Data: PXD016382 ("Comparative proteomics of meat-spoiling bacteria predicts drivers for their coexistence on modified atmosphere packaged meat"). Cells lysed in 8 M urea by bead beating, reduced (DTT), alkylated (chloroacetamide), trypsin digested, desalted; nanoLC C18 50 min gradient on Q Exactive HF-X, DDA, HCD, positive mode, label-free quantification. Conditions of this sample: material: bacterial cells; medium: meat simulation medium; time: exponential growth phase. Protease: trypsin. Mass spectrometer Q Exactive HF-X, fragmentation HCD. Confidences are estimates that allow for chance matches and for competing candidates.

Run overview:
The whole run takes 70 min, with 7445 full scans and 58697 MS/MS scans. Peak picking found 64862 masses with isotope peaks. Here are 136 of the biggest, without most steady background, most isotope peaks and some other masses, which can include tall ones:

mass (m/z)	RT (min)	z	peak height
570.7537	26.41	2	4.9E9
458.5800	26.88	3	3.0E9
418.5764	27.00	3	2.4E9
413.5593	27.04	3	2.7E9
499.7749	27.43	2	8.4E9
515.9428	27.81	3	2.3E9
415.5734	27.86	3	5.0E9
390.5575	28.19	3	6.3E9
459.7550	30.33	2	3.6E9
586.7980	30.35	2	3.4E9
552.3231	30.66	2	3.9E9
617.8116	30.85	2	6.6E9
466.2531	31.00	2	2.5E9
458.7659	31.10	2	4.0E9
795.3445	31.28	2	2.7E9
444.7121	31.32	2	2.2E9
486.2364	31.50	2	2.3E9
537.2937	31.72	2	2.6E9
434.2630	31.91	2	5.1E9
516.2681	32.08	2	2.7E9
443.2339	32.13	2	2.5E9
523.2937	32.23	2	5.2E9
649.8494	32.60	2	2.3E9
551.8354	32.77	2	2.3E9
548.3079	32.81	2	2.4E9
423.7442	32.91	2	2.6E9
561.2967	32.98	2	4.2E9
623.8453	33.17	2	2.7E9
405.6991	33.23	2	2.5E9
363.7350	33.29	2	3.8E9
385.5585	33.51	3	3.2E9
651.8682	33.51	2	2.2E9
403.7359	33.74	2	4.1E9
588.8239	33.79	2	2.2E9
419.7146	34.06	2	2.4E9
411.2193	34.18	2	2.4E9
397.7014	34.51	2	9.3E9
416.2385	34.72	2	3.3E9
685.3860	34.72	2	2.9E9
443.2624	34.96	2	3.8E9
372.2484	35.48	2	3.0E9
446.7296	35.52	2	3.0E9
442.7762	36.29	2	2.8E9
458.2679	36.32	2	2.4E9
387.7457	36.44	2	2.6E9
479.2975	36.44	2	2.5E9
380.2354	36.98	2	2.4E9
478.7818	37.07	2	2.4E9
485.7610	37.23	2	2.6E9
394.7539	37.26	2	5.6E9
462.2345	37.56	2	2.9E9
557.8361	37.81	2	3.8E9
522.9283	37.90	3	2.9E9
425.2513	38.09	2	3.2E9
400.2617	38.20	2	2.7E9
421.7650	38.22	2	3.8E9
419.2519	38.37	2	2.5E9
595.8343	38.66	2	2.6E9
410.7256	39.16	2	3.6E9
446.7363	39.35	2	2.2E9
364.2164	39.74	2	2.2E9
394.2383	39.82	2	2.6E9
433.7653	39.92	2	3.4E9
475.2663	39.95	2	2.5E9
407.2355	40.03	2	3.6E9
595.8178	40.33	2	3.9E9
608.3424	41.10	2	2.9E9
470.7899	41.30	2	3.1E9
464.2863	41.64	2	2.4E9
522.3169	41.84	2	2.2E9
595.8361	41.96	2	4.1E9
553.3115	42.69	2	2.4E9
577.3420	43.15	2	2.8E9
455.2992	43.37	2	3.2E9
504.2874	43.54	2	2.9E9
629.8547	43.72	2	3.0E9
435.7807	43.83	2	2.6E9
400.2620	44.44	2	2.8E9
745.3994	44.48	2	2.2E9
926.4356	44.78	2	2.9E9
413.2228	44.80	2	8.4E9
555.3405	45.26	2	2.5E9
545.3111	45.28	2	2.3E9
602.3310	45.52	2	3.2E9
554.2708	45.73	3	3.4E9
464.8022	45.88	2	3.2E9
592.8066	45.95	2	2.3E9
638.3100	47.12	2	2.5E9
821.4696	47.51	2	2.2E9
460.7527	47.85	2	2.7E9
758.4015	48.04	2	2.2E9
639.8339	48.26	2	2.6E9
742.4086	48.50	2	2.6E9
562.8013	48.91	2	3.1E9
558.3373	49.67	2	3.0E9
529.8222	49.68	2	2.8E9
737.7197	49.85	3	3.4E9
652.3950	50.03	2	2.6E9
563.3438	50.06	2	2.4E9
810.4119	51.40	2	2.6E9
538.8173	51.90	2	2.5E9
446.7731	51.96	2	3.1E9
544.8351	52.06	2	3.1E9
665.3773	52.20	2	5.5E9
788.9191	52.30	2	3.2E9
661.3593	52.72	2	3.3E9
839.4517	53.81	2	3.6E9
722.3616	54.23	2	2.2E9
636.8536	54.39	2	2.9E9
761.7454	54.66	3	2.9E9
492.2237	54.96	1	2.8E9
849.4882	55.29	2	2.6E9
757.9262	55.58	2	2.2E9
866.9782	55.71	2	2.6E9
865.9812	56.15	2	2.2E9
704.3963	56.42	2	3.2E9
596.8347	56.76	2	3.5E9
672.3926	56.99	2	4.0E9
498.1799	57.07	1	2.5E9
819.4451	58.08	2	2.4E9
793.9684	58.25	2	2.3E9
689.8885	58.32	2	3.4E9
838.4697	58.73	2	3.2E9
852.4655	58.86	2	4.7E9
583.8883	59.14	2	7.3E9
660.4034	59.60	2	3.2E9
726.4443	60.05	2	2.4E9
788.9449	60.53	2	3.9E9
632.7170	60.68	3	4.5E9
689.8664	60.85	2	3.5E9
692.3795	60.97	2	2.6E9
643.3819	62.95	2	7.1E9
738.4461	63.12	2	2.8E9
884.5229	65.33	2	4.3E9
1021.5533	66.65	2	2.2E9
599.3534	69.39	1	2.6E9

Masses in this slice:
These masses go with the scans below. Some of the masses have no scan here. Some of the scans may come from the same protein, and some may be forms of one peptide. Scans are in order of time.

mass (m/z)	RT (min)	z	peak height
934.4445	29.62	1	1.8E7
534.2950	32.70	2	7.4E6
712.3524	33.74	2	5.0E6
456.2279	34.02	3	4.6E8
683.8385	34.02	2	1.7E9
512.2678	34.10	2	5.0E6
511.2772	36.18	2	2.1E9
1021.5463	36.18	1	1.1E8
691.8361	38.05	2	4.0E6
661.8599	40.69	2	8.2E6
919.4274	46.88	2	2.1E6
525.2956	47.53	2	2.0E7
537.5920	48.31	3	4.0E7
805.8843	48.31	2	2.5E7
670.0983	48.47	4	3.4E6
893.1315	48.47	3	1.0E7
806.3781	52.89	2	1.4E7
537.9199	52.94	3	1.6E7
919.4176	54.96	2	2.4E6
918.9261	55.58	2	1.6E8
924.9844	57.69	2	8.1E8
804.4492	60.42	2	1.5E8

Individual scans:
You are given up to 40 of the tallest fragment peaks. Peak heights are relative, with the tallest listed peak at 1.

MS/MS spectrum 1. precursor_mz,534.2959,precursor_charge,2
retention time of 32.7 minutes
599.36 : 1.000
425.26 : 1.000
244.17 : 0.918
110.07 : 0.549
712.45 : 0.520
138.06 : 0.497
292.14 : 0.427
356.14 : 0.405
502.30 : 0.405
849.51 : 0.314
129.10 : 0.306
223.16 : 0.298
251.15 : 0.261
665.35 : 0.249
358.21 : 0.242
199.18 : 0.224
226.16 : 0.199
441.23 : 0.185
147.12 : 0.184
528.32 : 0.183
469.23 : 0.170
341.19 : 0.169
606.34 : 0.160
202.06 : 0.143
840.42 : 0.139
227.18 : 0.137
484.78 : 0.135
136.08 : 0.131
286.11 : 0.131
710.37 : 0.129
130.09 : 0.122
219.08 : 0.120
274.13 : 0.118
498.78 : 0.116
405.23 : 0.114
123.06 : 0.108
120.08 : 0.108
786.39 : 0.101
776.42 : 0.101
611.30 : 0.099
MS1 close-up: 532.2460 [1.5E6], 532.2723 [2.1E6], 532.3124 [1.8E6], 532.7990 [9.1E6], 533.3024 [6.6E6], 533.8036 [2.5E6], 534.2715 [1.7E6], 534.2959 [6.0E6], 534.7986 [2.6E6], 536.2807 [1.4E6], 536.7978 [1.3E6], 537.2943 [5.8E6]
Peptide call: AM[Oxidation]HIAAVNPK - firm, 99%
Source protein: Elongation factor Ts (tsf, A0A1D2K631)
Annotated peaks:
| m/z | ion |
|---|---|
| 147.12 | y1+ +K |
| 244.17 | y2+ +P |
| 358.21 | y3+ +N |
| 528.32 | y5+ +AV |
| 599.36 | y6+ +A |
| 712.45 | y7+ +I |
| 849.51 | y8+ +H |
| 425.26 | y8++ |
| 498.78 | y9++ +M[Oxidation] |
| 219.08 | b2+ +AM[Oxidation] |
| 356.14 | b3+ +H |
| 469.23 | b4+ +I |
| 611.30 | b6+ +AA |
| 129.10 | y1-H2O+ |
| 130.09 | y1-NH3+ |
| 226.16 | y2-H2O+ |
| 341.19 | y3-NH3+ |
| 292.14 | b3-CH4SO+ |
| 405.23 | b4-CH4SO+ |
| 441.23 | a4+ |
| 502.30 | prec-CH4SO++ |
| 223.16 | internal-HI-CO |
| 251.15 | internal-HI |
| 110.07 | imm H |

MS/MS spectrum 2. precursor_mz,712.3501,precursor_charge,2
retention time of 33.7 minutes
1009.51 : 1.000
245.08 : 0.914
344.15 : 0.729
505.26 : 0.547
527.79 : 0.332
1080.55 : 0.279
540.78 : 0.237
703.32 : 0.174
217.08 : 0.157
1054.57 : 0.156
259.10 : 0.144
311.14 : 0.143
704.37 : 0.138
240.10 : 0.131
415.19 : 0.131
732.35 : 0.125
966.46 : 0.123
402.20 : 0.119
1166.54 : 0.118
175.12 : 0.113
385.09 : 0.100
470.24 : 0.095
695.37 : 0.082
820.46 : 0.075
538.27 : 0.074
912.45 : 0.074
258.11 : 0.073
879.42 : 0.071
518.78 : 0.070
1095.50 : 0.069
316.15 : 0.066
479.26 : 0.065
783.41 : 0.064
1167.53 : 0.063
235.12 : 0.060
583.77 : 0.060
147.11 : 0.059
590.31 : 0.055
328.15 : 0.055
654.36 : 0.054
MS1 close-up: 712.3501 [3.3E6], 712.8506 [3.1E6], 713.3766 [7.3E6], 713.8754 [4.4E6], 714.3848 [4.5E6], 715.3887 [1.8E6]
Peptide call: DEVAPEELAH[Carbamidomethyl]EK - tentative, 55% or DEVAPEELAHE[Carbamidomethyl]K - speculative, 15%
Source protein: Elongation factor Ts (tsf, A0A1D2K631), if the peptide is right
Annotated peaks for the leading candidate:
| m/z | ion |
|---|---|
| 147.11 | y1+ +K |
| 470.24 | y3+ +H[Carbamidomethyl]E |
| 654.36 | y5+ +LA |
| 783.41 | y6+ +E |
| 912.45 | y7+ +E |
| 1009.51 | y8+ +P |
| 505.26 | y8++ |
| 1080.55 | y9+ +A |
| 540.78 | y9++ |
| 590.31 | y10++ +V |
| 245.08 | b2+ +DE |
| 344.15 | b3+ +V |
| 415.19 | b4+ +A |
| 217.08 | a2+ |
| 316.15 | a3+ |
| 259.10 | internal-EE |

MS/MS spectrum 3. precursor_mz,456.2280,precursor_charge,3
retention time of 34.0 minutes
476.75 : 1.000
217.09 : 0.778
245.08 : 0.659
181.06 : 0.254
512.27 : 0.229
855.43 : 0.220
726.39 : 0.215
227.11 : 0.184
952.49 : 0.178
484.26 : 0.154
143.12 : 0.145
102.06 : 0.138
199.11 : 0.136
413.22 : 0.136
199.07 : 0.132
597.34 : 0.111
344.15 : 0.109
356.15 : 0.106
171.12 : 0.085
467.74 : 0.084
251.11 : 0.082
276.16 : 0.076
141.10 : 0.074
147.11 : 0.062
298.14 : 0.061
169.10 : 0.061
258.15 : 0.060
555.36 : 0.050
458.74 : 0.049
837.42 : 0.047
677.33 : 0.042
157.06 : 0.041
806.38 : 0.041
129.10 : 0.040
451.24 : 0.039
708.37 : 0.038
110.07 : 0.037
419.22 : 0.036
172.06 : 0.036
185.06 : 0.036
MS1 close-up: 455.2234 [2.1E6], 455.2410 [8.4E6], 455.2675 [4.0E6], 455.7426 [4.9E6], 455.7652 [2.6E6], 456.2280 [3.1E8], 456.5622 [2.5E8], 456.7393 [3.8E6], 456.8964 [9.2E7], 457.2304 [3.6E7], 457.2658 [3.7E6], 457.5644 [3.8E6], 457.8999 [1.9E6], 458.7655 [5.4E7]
Peptide call: DEVAPEELAHEK - firm, 99%
Source protein: Elongation factor Ts (tsf, A0A1D2K631)
Annotated peaks:
| m/z | ion |
|---|---|
| 147.11 | y1+ +K |
| 276.16 | y2+ +E |
| 413.22 | y3+ +H |
| 484.26 | y4+ +A |
| 597.34 | y5+ +L |
| 726.39 | y6+ +E |
| 855.43 | y7+ +E |
| 952.49 | y8+ +P |
| 476.75 | y8++ |
| 512.27 | y9++ +A |
| 245.08 | b2+ +DE |
| 344.15 | b3+ +V |
| 129.10 | y1-H2O+ |
| 258.15 | y2-H2O+ |
| 708.37 | y6-H2O+ |
| 837.42 | y7-H2O+ |
| 419.22 | y7-H2O++ |
| 467.74 | y8-H2O++ |
| 217.09 | a2+ |
| 141.10 | internal-AP-CO |
| 143.12 | internal-VA-CO |
| 169.10 | internal-AP |
| 171.12 | internal-VA |
| 199.11 | internal-PE-CO |
| 227.11 | internal-PE |
| 298.14 | internal-APE |
| 356.15 | internal-PEE |
| 451.24 | internal-ELAH |
| 677.33 | internal-PEELAH |
| 102.06 | imm E |
| 110.07 | imm H |

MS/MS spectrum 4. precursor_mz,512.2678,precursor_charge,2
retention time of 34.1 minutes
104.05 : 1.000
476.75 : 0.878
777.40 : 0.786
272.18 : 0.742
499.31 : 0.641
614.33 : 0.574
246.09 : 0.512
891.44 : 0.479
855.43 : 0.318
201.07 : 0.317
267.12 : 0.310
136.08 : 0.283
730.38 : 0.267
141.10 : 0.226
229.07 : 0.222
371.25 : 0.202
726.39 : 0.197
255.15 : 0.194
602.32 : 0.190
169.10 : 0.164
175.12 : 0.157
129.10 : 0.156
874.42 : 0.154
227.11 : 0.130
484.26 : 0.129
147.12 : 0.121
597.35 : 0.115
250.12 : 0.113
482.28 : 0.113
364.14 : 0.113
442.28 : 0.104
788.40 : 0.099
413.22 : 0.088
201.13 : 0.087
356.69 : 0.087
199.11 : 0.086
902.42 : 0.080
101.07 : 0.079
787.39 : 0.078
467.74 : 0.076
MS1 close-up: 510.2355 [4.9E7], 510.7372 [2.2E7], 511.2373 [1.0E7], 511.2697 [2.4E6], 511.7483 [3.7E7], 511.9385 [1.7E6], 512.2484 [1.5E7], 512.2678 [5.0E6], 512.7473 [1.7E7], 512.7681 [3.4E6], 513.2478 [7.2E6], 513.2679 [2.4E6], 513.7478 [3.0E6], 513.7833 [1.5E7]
Against scan 3, the neutral mass is about 343.14 Da lighter. The peaks in common include that scan's y1+, y3+, y4+, y5+, y6+, y7+ and y8++.
Peptide call: APEELAHEK - firm, 99%
Source protein: Elongation factor Ts (tsf, A0A1D2K631)
Annotated peaks:
| m/z | ion |
|---|---|
| 147.12 | y1+ +K |
| 413.22 | y3+ +HE |
| 484.26 | y4+ +A |
| 597.35 | y5+ +L |
| 726.39 | y6+ +E |
| 855.43 | y7+ +E |
| 476.75 | y8++ +P |
| 169.10 | b2+ +AP |
| 129.10 | y1-H2O+ |
| 467.74 | y8-H2O++ |
| 141.10 | a2+ |

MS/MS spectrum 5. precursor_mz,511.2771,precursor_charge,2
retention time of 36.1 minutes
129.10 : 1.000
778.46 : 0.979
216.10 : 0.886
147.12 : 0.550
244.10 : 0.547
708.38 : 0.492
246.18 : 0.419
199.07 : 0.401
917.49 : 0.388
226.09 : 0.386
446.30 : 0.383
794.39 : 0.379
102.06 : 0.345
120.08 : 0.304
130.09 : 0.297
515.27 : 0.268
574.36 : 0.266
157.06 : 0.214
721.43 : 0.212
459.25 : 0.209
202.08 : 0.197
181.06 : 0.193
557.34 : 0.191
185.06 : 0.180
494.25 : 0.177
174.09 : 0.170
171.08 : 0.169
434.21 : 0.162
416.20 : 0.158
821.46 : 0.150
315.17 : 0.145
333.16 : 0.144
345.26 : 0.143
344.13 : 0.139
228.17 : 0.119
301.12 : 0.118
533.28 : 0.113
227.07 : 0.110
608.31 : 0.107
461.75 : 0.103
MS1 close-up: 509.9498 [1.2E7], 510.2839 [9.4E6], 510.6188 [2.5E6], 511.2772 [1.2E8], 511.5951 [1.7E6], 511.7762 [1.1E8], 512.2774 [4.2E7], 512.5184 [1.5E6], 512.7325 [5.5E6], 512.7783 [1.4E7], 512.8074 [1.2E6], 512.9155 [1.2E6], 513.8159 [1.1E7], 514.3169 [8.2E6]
Peptide call: NEGFQTVVK - firm, 99%
Source protein: Elongation factor Ts (tsf, A0A1D2K631)
Annotated peaks:
| m/z | ion |
|---|---|
| 147.12 | y1+ +K |
| 246.18 | y2+ +V |
| 345.26 | y3+ +V |
| 446.30 | y4+ +T |
| 574.36 | y5+ +Q |
| 721.43 | y6+ +F |
| 778.46 | y7+ +G |
| 244.10 | b2+ +NE |
| 301.12 | b3+ +G |
| 129.10 | y1-H2O+ |
| 130.09 | y1-NH3+ |
| 228.17 | y2-H2O+ |
| 557.34 | y5-NH3+ |
| 226.09 | b2-H2O+ |
| 227.07 | b2-NH3+ |
| 216.10 | a2+ |
| 333.16 | internal-GFQ |
| 434.21 | internal-GFQT |
| 102.06 | imm E |
| 120.08 | imm F |

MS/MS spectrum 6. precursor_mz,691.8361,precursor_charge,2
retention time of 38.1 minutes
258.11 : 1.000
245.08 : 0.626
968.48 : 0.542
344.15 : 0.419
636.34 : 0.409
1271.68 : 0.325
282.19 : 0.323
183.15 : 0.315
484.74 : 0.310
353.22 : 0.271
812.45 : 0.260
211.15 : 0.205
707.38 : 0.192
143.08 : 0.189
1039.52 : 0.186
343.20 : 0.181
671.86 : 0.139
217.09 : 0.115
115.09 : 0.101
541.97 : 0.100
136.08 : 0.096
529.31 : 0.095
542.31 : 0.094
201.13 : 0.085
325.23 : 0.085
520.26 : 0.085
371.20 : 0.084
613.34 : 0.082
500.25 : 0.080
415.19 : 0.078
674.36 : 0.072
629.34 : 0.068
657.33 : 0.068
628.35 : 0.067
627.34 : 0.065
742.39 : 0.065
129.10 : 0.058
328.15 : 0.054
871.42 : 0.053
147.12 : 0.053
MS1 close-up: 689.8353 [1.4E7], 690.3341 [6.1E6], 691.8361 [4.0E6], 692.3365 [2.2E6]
Against scan 3, this peptide measures about 16.00 Da heavier. Shared peaks include scan 3's b2+, b3+ and y1+. Shifted by that mass: that scan's y4+ to 500.25, y5+ to 613.34, y6+ to 742.39, y7+ to 871.42, y8+ to 968.48.
Peptide call: DEVAPEELAH[Oxidation]EK - fair, 70%
Source protein: Elongation factor Ts (tsf, A0A1D2K631), if the peptide is right
Annotated peaks:
| m/z | ion |
|---|---|
| 147.12 | y1+ +K |
| 500.25 | y4+ +AH[Oxidation]E |
| 613.34 | y5+ +L |
| 742.39 | y6+ +E |
| 871.42 | y7+ +E |
| 968.48 | y8+ +P |
| 484.74 | y8++ |
| 1039.52 | y9+ +A |
| 520.26 | y9++ |
| 245.08 | b2+ +DE |
| 344.15 | b3+ +V |
| 415.19 | b4+ +A |
| 129.10 | y1-H2O+ |
| 217.09 | a2+ |

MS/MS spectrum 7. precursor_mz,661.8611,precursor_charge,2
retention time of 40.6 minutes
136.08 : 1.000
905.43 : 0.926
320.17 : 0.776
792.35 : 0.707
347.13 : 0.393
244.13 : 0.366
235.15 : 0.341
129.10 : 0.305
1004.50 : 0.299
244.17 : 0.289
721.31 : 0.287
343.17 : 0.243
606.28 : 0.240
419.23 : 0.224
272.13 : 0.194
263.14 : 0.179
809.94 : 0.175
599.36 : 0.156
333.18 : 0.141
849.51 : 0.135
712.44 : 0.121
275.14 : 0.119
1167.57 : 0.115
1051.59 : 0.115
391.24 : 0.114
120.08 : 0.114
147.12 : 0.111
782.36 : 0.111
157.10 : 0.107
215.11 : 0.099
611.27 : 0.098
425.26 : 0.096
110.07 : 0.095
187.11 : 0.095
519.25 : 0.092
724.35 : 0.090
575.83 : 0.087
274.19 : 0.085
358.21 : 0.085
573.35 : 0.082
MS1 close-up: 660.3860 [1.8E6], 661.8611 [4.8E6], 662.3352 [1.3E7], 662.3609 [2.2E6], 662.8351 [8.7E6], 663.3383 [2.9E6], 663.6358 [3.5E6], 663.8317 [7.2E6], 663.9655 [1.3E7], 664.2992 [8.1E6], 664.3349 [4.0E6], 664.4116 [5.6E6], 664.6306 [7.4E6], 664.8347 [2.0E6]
Against scan 1, this peptide measures about 255.13 Da heavier. Shared peaks include that scan's y1+, y2+, y3+, y6+, y7+, y8+ and y8++. Shifted by that mass: that scan's b3+ to 611.27 (b5+ here), b4+ to 724.35 (b6+ here).
Peptide call: [Carbamidomethyl]-DVAMHIAAVNPK - fair, 75% or D[Carbamidomethyl]VAMHIAAVNPK - speculative, 15%
Source protein: Elongation factor Ts (tsf, A0A1D2K631)
Annotated peaks for the leading candidate:
| m/z | ion |
|---|---|
| 147.12 | y1+ +K |
| 244.17 | y2+ +P |
| 358.21 | y3+ +N |
| 599.36 | y6+ +AAV |
| 712.44 | y7+ +I |
| 849.51 | y8+ +H |
| 425.26 | y8++ |
| 1051.59 | y10+ +AM |
| 575.83 | y11++ +V |
| 272.13 | b2+ +[Carbamidomethyl]-DV |
| 343.17 | b3+ +A |
| 611.27 | b5+ +MH |
| 724.35 | b6+ +I |
| 129.10 | y1-H2O+ |
| 244.13 | a2+ |
| 110.07 | imm H |

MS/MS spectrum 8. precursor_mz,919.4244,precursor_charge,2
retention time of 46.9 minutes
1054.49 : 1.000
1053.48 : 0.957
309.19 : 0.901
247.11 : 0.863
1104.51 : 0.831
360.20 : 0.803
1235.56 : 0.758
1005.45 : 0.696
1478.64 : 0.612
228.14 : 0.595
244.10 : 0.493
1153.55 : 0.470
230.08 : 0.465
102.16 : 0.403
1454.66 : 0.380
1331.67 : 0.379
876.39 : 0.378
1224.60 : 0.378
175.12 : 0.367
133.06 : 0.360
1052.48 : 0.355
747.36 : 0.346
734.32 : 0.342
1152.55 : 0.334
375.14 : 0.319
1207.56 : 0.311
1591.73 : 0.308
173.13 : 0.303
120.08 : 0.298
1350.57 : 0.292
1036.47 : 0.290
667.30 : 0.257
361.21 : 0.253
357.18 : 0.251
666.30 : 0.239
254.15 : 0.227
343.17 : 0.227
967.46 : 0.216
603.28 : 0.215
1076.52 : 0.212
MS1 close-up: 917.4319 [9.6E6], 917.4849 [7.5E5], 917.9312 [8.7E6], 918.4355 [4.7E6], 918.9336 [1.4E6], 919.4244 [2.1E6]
Peptide call: REENFAEEVMN[Deamidated]QINN - good, 95%
Source protein: Elongation factor Ts (tsf, A0A1D2K631)
Annotated peaks:
| m/z | ion |
|---|---|
| 133.06 | y1+ +N |
| 247.11 | y2+ +N |
| 360.20 | y3+ +I |
| 603.28 | y5+ +N[Deamidated]Q |
| 734.32 | y6+ +M |
| 747.36 | b6+ |
| 876.39 | b7+ +E |
| 1005.45 | b8+ +E |
| 1104.51 | b9+ +V |
| 1235.56 | b10+ +M |
| 1350.57 | b11+ +N[Deamidated] |
| 1478.64 | b12+ +Q |
| 1591.73 | b13+ +I |
| 230.08 | y2-NH3+ |
| 343.17 | y3-NH3+ |
| 1076.52 | a9+ |
| 1207.56 | a10+ |
| 357.18 | internal-N[Deamidated]QI |
| 375.14 | internal-MN[Deamidated]Q |
| 120.08 | imm F |

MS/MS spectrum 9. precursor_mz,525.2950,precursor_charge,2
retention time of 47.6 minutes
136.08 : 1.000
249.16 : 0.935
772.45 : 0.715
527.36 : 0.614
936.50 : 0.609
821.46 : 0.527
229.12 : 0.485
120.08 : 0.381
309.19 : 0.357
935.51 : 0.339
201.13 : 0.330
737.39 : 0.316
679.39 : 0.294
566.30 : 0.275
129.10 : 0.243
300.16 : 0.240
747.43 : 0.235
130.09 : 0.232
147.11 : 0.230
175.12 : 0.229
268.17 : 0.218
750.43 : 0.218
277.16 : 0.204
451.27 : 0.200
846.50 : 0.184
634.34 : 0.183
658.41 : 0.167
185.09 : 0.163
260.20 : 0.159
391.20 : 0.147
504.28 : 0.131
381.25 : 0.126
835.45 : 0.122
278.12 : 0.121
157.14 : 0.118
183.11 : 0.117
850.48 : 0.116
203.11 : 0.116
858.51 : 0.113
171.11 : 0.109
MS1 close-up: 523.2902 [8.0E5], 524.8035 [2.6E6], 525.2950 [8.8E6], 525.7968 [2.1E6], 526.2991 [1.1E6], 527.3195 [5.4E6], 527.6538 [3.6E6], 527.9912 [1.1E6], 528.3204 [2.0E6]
Peptide call: IDAAIDYLR - firm, 99%
Source protein: Elongation factor Ts (tsf, A0A1D2K631)
Annotated peaks:
| m/z | ion |
|---|---|
| 175.12 | y1+ +R |
| 451.27 | y3+ +YL |
| 566.30 | y4+ +D |
| 679.39 | y5+ +I |
| 750.43 | y6+ +A |
| 821.46 | y7+ +A |
| 936.50 | y8+ +D |
| 229.12 | b2+ +ID |
| 300.16 | b3+ +A |
| 201.13 | a2+ |
| 136.08 | imm Y |

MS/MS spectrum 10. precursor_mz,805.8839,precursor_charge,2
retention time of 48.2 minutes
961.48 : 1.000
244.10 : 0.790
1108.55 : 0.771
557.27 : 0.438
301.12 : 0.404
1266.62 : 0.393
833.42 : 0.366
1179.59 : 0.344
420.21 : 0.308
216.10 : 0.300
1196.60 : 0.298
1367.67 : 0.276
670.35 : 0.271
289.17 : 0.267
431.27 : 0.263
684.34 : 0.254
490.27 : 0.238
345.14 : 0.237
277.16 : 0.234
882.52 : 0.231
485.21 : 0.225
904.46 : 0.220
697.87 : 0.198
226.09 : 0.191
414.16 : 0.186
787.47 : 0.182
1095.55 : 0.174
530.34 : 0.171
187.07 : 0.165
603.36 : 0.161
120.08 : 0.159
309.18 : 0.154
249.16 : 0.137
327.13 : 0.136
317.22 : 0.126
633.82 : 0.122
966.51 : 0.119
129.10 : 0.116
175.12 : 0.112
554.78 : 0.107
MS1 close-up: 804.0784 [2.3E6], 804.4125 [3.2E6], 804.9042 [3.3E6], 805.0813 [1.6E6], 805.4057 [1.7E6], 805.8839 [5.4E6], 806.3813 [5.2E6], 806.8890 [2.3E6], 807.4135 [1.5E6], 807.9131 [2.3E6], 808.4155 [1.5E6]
Peptide call: NETSAFGAYLHMGGR - firm, 99%
Source protein: Elongation factor Ts (tsf, A0A1D2K631)
Annotated peaks:
| m/z | ion |
|---|---|
| 175.12 | y1+ +R |
| 289.17 | y3+ +GG |
| 420.21 | y4+ +M |
| 557.27 | y5+ +H |
| 670.35 | y6+ +L |
| 833.42 | y7+ +Y |
| 904.46 | y8+ +A |
| 961.48 | y9+ +G |
| 1108.55 | y10+ +F |
| 554.78 | y10++ |
| 1179.59 | y11+ +A |
| 1266.62 | y12+ +S |
| 633.82 | y12++ |
| 1367.67 | y13+ +T |
| 684.34 | y13++ |
| 244.10 | b2+ +NE |
| 345.14 | b3+ +T |
| 226.09 | b2-H2O+ |
| 327.13 | b3-H2O+ |
| 485.21 | b5-H2O+ |
| 216.10 | a2+ |
| 249.16 | internal-YL-CO |
| 277.16 | internal-YL |
| 120.08 | imm F |

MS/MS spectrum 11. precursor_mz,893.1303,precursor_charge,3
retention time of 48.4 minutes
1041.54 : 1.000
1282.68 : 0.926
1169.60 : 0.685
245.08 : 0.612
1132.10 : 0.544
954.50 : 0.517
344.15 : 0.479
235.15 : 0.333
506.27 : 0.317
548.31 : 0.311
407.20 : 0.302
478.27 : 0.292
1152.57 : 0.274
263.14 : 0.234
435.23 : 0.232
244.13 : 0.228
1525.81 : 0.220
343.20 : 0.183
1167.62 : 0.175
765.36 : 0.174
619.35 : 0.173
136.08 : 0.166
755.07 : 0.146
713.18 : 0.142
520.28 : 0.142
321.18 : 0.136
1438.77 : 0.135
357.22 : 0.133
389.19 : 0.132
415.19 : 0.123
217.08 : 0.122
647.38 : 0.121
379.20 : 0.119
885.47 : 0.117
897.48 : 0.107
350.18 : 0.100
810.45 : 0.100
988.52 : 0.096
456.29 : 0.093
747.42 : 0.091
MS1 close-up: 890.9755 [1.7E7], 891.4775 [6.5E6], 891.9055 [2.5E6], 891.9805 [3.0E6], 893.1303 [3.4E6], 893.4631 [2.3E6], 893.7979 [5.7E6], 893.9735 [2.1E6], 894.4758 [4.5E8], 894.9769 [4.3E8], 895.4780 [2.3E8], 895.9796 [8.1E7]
Relative to scan 3, this peptide measures about 1310.71 Da heavier. The peaks in common include that scan's b2+ and b3+. Moved by the same mass, divided by the ion's charge: that scan's y8++ to 1132.10 (y20++ here), y9++ to 1167.62 (y21++ here).
Peptide call: DEVAPEELAHEKEVLTQQALNEGK - tentative, 60%
Source protein: Elongation factor Ts (tsf, A0A1D2K631), if the peptide is right
Annotated peaks:
| m/z | ion |
|---|---|
| 988.52 | y9+ |
| 1132.10 | y20++ |
| 1167.62 | y21++ +A |
| 245.08 | b2+ +DE |
| 344.15 | b3+ +V |
| 415.19 | b4+ +A |
| 217.08 | a2+ |
| 343.20 | internal-LTQ |
| 357.22 | internal-KEV |

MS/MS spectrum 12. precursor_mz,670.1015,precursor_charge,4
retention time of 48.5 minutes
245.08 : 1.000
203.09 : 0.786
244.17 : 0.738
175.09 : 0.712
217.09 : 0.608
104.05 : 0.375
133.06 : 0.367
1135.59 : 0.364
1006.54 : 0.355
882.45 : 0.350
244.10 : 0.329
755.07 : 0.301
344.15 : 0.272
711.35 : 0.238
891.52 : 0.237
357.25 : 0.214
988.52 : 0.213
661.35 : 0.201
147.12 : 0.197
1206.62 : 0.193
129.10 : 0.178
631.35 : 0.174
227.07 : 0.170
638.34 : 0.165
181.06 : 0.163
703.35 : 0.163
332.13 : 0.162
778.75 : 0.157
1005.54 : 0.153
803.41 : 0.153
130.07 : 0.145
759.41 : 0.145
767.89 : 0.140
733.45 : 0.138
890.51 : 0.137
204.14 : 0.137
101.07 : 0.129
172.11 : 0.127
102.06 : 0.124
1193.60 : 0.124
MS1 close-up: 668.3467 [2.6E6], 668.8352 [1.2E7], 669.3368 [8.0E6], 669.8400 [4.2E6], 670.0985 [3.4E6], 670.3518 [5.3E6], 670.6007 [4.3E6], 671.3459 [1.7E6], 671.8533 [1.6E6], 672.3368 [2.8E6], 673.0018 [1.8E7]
Against scan 3, the neutral mass is about 1310.71 Da heavier. The peaks in common include scan 3's b2+, b3+ and y1+.
Peptide call: DEVAPEELAHEKEVLTQQALNEGK - good, 90%
Source protein: Elongation factor Ts (tsf, A0A1D2K631)
Annotated peaks:
| m/z | ion |
|---|---|
| 147.12 | y1+ +K |
| 204.14 | y2+ +G |
| 631.35 | y6+ |
| 759.41 | y7+ +Q |
| 988.52 | y9+ +TQ |
| 755.07 | y20+++ |
| 778.75 | y21+++ +A |
| 245.08 | b2+ +DE |
| 344.15 | b3+ +V |
| 129.10 | y1-H2O+ |
| 227.07 | b2-H2O+ |
| 217.09 | a2+ |
| 101.07 | imm Q |
| 102.06 | imm E |

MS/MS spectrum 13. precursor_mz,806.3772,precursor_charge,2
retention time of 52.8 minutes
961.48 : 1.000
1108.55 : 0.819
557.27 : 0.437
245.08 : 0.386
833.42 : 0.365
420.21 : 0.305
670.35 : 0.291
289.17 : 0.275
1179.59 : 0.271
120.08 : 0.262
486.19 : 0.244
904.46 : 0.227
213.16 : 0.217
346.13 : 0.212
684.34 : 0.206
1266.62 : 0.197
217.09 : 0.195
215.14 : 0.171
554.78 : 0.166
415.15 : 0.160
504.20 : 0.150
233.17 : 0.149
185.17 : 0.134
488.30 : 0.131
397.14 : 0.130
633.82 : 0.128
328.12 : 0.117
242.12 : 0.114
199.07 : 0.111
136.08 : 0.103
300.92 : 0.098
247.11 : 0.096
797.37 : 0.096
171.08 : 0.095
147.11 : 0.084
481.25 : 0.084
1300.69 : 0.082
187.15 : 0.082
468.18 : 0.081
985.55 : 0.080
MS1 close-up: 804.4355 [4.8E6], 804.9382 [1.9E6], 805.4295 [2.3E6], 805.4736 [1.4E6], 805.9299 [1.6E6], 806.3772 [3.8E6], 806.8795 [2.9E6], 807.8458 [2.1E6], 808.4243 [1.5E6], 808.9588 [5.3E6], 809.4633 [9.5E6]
Relative to scan 10, the neutral mass is about 0.99 Da heavier. The peaks in common include that scan's y8+, y9+, y10+, y10++, y11+, y12+, y12++ and y13++. Moved by the same mass: that scan's b2+ to 245.08, b3+ to 346.13.
Peptide call: N[Deamidated]ETSAFGAYLHMGGR - firm, 99%
Source protein: Elongation factor Ts (tsf, A0A1D2K631)
Annotated peaks:
| m/z | ion |
|---|---|
| 289.17 | y3+ +GGR |
| 420.21 | y4+ +M |
| 557.27 | y5+ +H |
| 670.35 | y6+ +L |
| 833.42 | y7+ +Y |
| 904.46 | y8+ +A |
| 961.48 | y9+ +G |
| 481.25 | y9++ |
| 1108.55 | y10+ +F |
| 554.78 | y10++ |
| 1179.59 | y11+ +A |
| 1266.62 | y12+ +S |
| 633.82 | y12++ |
| 684.34 | y13++ +T |
| 245.08 | b2+ +N[Deamidated]E |
| 346.13 | b3+ +T |
| 504.20 | b5+ +SA |
| 328.12 | b3-H2O+ |
| 415.15 | b4-H2O+ |
| 486.19 | b5-H2O+ |
| 217.09 | a2+ |
| 797.37 | prec-H2O++ |
| 120.08 | imm F |
| 136.08 | imm Y |

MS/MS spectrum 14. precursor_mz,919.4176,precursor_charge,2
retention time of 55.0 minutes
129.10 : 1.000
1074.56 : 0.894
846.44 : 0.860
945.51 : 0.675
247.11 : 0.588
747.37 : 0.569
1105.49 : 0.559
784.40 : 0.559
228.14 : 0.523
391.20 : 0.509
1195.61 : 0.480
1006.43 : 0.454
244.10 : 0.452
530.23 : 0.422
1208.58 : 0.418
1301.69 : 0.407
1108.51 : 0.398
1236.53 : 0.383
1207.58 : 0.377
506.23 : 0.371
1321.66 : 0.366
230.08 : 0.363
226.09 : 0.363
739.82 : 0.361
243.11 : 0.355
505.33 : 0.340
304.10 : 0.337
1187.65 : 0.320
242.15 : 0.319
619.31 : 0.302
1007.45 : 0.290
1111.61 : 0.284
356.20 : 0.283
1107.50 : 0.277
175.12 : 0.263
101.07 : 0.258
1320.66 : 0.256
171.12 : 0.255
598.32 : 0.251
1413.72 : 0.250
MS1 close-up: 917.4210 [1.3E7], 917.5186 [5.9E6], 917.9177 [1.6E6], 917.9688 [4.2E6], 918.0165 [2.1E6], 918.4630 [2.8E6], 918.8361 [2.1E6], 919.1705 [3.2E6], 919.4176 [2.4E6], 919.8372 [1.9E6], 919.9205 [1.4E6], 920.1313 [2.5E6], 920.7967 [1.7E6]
Peptide call: REEN[Deamidated]FAEEVMNQINN - good, 85%
Source protein: Elongation factor Ts (tsf, A0A1D2K631)
Annotated peaks:
| m/z | ion |
|---|---|
| 247.11 | y2+ +NN |
| 530.23 | b4+ |
| 1006.43 | b8+ |
| 1105.49 | b9+ +V |
| 1236.53 | b10+ +M |
| 739.82 | b12++ +NQ |
| 230.08 | y2-NH3+ |
| 101.07 | imm Q |

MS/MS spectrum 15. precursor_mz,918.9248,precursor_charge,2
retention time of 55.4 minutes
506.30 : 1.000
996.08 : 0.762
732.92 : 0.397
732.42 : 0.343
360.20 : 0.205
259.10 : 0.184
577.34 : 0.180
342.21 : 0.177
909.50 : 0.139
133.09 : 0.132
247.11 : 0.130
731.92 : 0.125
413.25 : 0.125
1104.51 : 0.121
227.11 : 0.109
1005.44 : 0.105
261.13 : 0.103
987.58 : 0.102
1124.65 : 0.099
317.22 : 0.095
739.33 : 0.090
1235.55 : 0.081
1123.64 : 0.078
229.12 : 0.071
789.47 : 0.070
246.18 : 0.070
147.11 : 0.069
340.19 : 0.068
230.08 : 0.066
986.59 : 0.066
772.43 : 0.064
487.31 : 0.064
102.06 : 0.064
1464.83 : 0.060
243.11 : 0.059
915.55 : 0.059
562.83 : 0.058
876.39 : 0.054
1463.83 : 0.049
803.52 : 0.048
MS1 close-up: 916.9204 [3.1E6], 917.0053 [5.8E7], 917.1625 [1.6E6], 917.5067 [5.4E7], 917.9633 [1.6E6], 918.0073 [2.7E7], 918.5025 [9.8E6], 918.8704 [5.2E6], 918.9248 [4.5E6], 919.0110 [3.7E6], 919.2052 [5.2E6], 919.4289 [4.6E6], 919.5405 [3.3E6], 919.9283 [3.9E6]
Relative to scan 14, this peptide measures about 0.99 Da lighter. The peaks in common include that scan's y2+. Shifted by that mass, divided by the ion's charge: that scan's b8+ to 1005.44, b9+ to 1104.51, b10+ to 1235.55, b12++ to 739.33.
Peptide call: REENFAEEVMNQINN - good, 90%
Source protein: Elongation factor Ts (tsf, A0A1D2K631)
Annotated peaks:
| m/z | ion |
|---|---|
| 247.11 | y2+ +NN |
| 360.20 | y3+ +I |
| 876.39 | b7+ |
| 1005.44 | b8+ +E |
| 1104.51 | b9+ +V |
| 1235.55 | b10+ +M |
| 739.33 | b12++ +NQ |
| 230.08 | y2-NH3+ |
| 102.06 | imm E |

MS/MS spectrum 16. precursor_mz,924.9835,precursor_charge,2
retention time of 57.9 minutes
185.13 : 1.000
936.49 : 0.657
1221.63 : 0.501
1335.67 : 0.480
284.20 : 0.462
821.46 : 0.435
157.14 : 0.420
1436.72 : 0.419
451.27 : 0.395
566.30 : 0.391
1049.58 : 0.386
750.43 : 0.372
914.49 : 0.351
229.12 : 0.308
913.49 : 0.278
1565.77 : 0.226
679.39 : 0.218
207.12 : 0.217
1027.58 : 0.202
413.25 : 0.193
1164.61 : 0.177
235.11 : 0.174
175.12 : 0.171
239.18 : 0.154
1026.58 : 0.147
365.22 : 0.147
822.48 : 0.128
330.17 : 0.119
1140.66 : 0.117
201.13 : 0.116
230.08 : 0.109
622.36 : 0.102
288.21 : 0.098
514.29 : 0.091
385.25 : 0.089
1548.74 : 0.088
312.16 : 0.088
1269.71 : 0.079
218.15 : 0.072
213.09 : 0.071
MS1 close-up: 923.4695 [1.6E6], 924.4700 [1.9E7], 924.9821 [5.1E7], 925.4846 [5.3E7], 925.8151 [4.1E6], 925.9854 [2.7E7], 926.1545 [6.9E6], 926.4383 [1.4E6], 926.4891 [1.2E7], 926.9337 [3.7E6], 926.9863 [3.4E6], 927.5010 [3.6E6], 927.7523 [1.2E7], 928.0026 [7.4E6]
Against scan 9, this peptide measures about 799.38 Da heavier. The peaks in common include scan 9's y1+, y3+, y4+, y5+, y6+, y7+ and y8+.
Peptide call: ALVETNGDIDAAIDYLR - firm, 99%
Source protein: Elongation factor Ts (tsf, A0A1D2K631)
Annotated peaks:
| m/z | ion |
|---|---|
| 175.12 | y1+ +R |
| 288.21 | y2+ +L |
| 451.27 | y3+ +Y |
| 566.30 | y4+ +D |
| 679.39 | y5+ +I |
| 750.43 | y6+ +A |
| 821.46 | y7+ +A |
| 936.49 | y8+ +D |
| 1049.58 | y9+ +I |
| 1164.61 | y10+ +D |
| 1221.63 | y11+ +G |
| 1335.67 | y12+ +N |
| 1436.72 | y13+ +T |
| 1565.77 | y14+ +E |
| 185.13 | b2+ +AL |
| 284.20 | b3+ +V |
| 413.25 | b4+ +E |
| 514.29 | b5+ +T |
| 1548.74 | y14-NH3+ |
| 157.14 | a2+ |
| 385.25 | a4+ |
| 201.13 | internal-VE-CO |
| 229.12 | internal-VE |
| 312.16 | internal-VET-H2O |
| 330.17 | internal-VET |

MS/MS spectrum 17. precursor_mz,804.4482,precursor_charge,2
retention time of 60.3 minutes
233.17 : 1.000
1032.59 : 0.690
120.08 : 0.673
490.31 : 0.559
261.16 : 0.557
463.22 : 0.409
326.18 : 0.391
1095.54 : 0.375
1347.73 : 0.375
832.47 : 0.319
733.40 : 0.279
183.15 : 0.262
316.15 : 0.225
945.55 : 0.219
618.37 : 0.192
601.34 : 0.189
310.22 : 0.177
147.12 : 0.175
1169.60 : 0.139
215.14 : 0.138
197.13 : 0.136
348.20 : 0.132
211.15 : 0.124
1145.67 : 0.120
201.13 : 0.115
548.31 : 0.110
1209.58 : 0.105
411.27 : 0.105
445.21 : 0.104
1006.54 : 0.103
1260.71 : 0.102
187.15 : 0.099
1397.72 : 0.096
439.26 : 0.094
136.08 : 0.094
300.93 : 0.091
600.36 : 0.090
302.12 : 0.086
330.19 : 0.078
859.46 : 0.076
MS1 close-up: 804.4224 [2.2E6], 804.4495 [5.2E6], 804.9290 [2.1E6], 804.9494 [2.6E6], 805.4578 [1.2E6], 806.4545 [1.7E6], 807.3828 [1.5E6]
Peptide call: FLSDISLVDQPFVK - firm, 99%
Source protein: Elongation factor Ts (tsf, A0A1D2K631)
Annotated peaks:
| m/z | ion |
|---|---|
| 147.12 | y1+ +K |
| 490.31 | y4+ +PFV |
| 618.37 | y5+ +Q |
| 733.40 | y6+ +D |
| 832.47 | y7+ +V |
| 945.55 | y8+ +L |
| 1032.59 | y9+ +S |
| 1145.67 | y10+ +I |
| 1260.71 | y11+ +D |
| 1347.73 | y12+ +S |
| 261.16 | b2+ +FL |
| 348.20 | b3+ +S |
| 463.22 | b4+ +D |
| 601.34 | y5-NH3+ |
| 330.19 | b3-H2O+ |
| 445.21 | b4-H2O+ |
| 233.17 | a2+ |
| 201.13 | internal-LS |
| 316.15 | internal-LSD |
| 120.08 | imm F |

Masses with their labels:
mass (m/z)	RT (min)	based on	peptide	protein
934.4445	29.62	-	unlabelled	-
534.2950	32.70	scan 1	AM[Oxidation]HIAAVNPK	tsf
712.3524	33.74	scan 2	DEVAPEELAH[Carbamidomethyl]EK (uncertain)	tsf, if the peptide is right
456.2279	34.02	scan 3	DEVAPEELAHEK	tsf
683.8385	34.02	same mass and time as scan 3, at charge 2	DEVAPEELAHEK	tsf
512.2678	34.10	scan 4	APEELAHEK	tsf
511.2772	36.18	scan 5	NEGFQTVVK	tsf
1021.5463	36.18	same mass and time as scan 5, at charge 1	NEGFQTVVK	tsf
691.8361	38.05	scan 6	DEVAPEELAH[Oxidation]EK (uncertain)	tsf, if the peptide is right
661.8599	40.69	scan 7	[Carbamidomethyl]-DVAMHIAAVNPK (site uncertain)	tsf
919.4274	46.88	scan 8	REENFAEEVMN[Deamidated]QINN	tsf
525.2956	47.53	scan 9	IDAAIDYLR	tsf
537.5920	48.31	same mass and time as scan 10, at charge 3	NETSAFGAYLHMGGR	tsf
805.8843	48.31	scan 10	NETSAFGAYLHMGGR	tsf
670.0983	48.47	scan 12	DEVAPEELAHEKEVLTQQALNEGK	tsf
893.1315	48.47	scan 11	DEVAPEELAHEKEVLTQQALNEGK (uncertain)	tsf, if the peptide is right
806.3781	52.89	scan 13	N[Deamidated]ETSAFGAYLHMGGR	tsf
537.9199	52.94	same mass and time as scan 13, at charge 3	N[Deamidated]ETSAFGAYLHMGGR	tsf
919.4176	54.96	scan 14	REEN[Deamidated]FAEEVMNQINN	tsf
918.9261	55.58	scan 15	REENFAEEVMNQINN	tsf
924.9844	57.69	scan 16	ALVETNGDIDAAIDYLR	tsf
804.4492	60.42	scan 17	FLSDISLVDQPFVK	tsf

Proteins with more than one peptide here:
- Scans 1, 3, 4, 5, 7, 8, 9, 10, 12, 13, 14, 15, 16 and 17: 11 peptides of Elongation factor Ts (tsf, A0A1D2K631). These scans cover residues 26-42, 86-94, 148-162, 180-191, 196-219, 235-248 and 280-294 of its 294 residues. Scans 2, 6 and 11 may belong here too.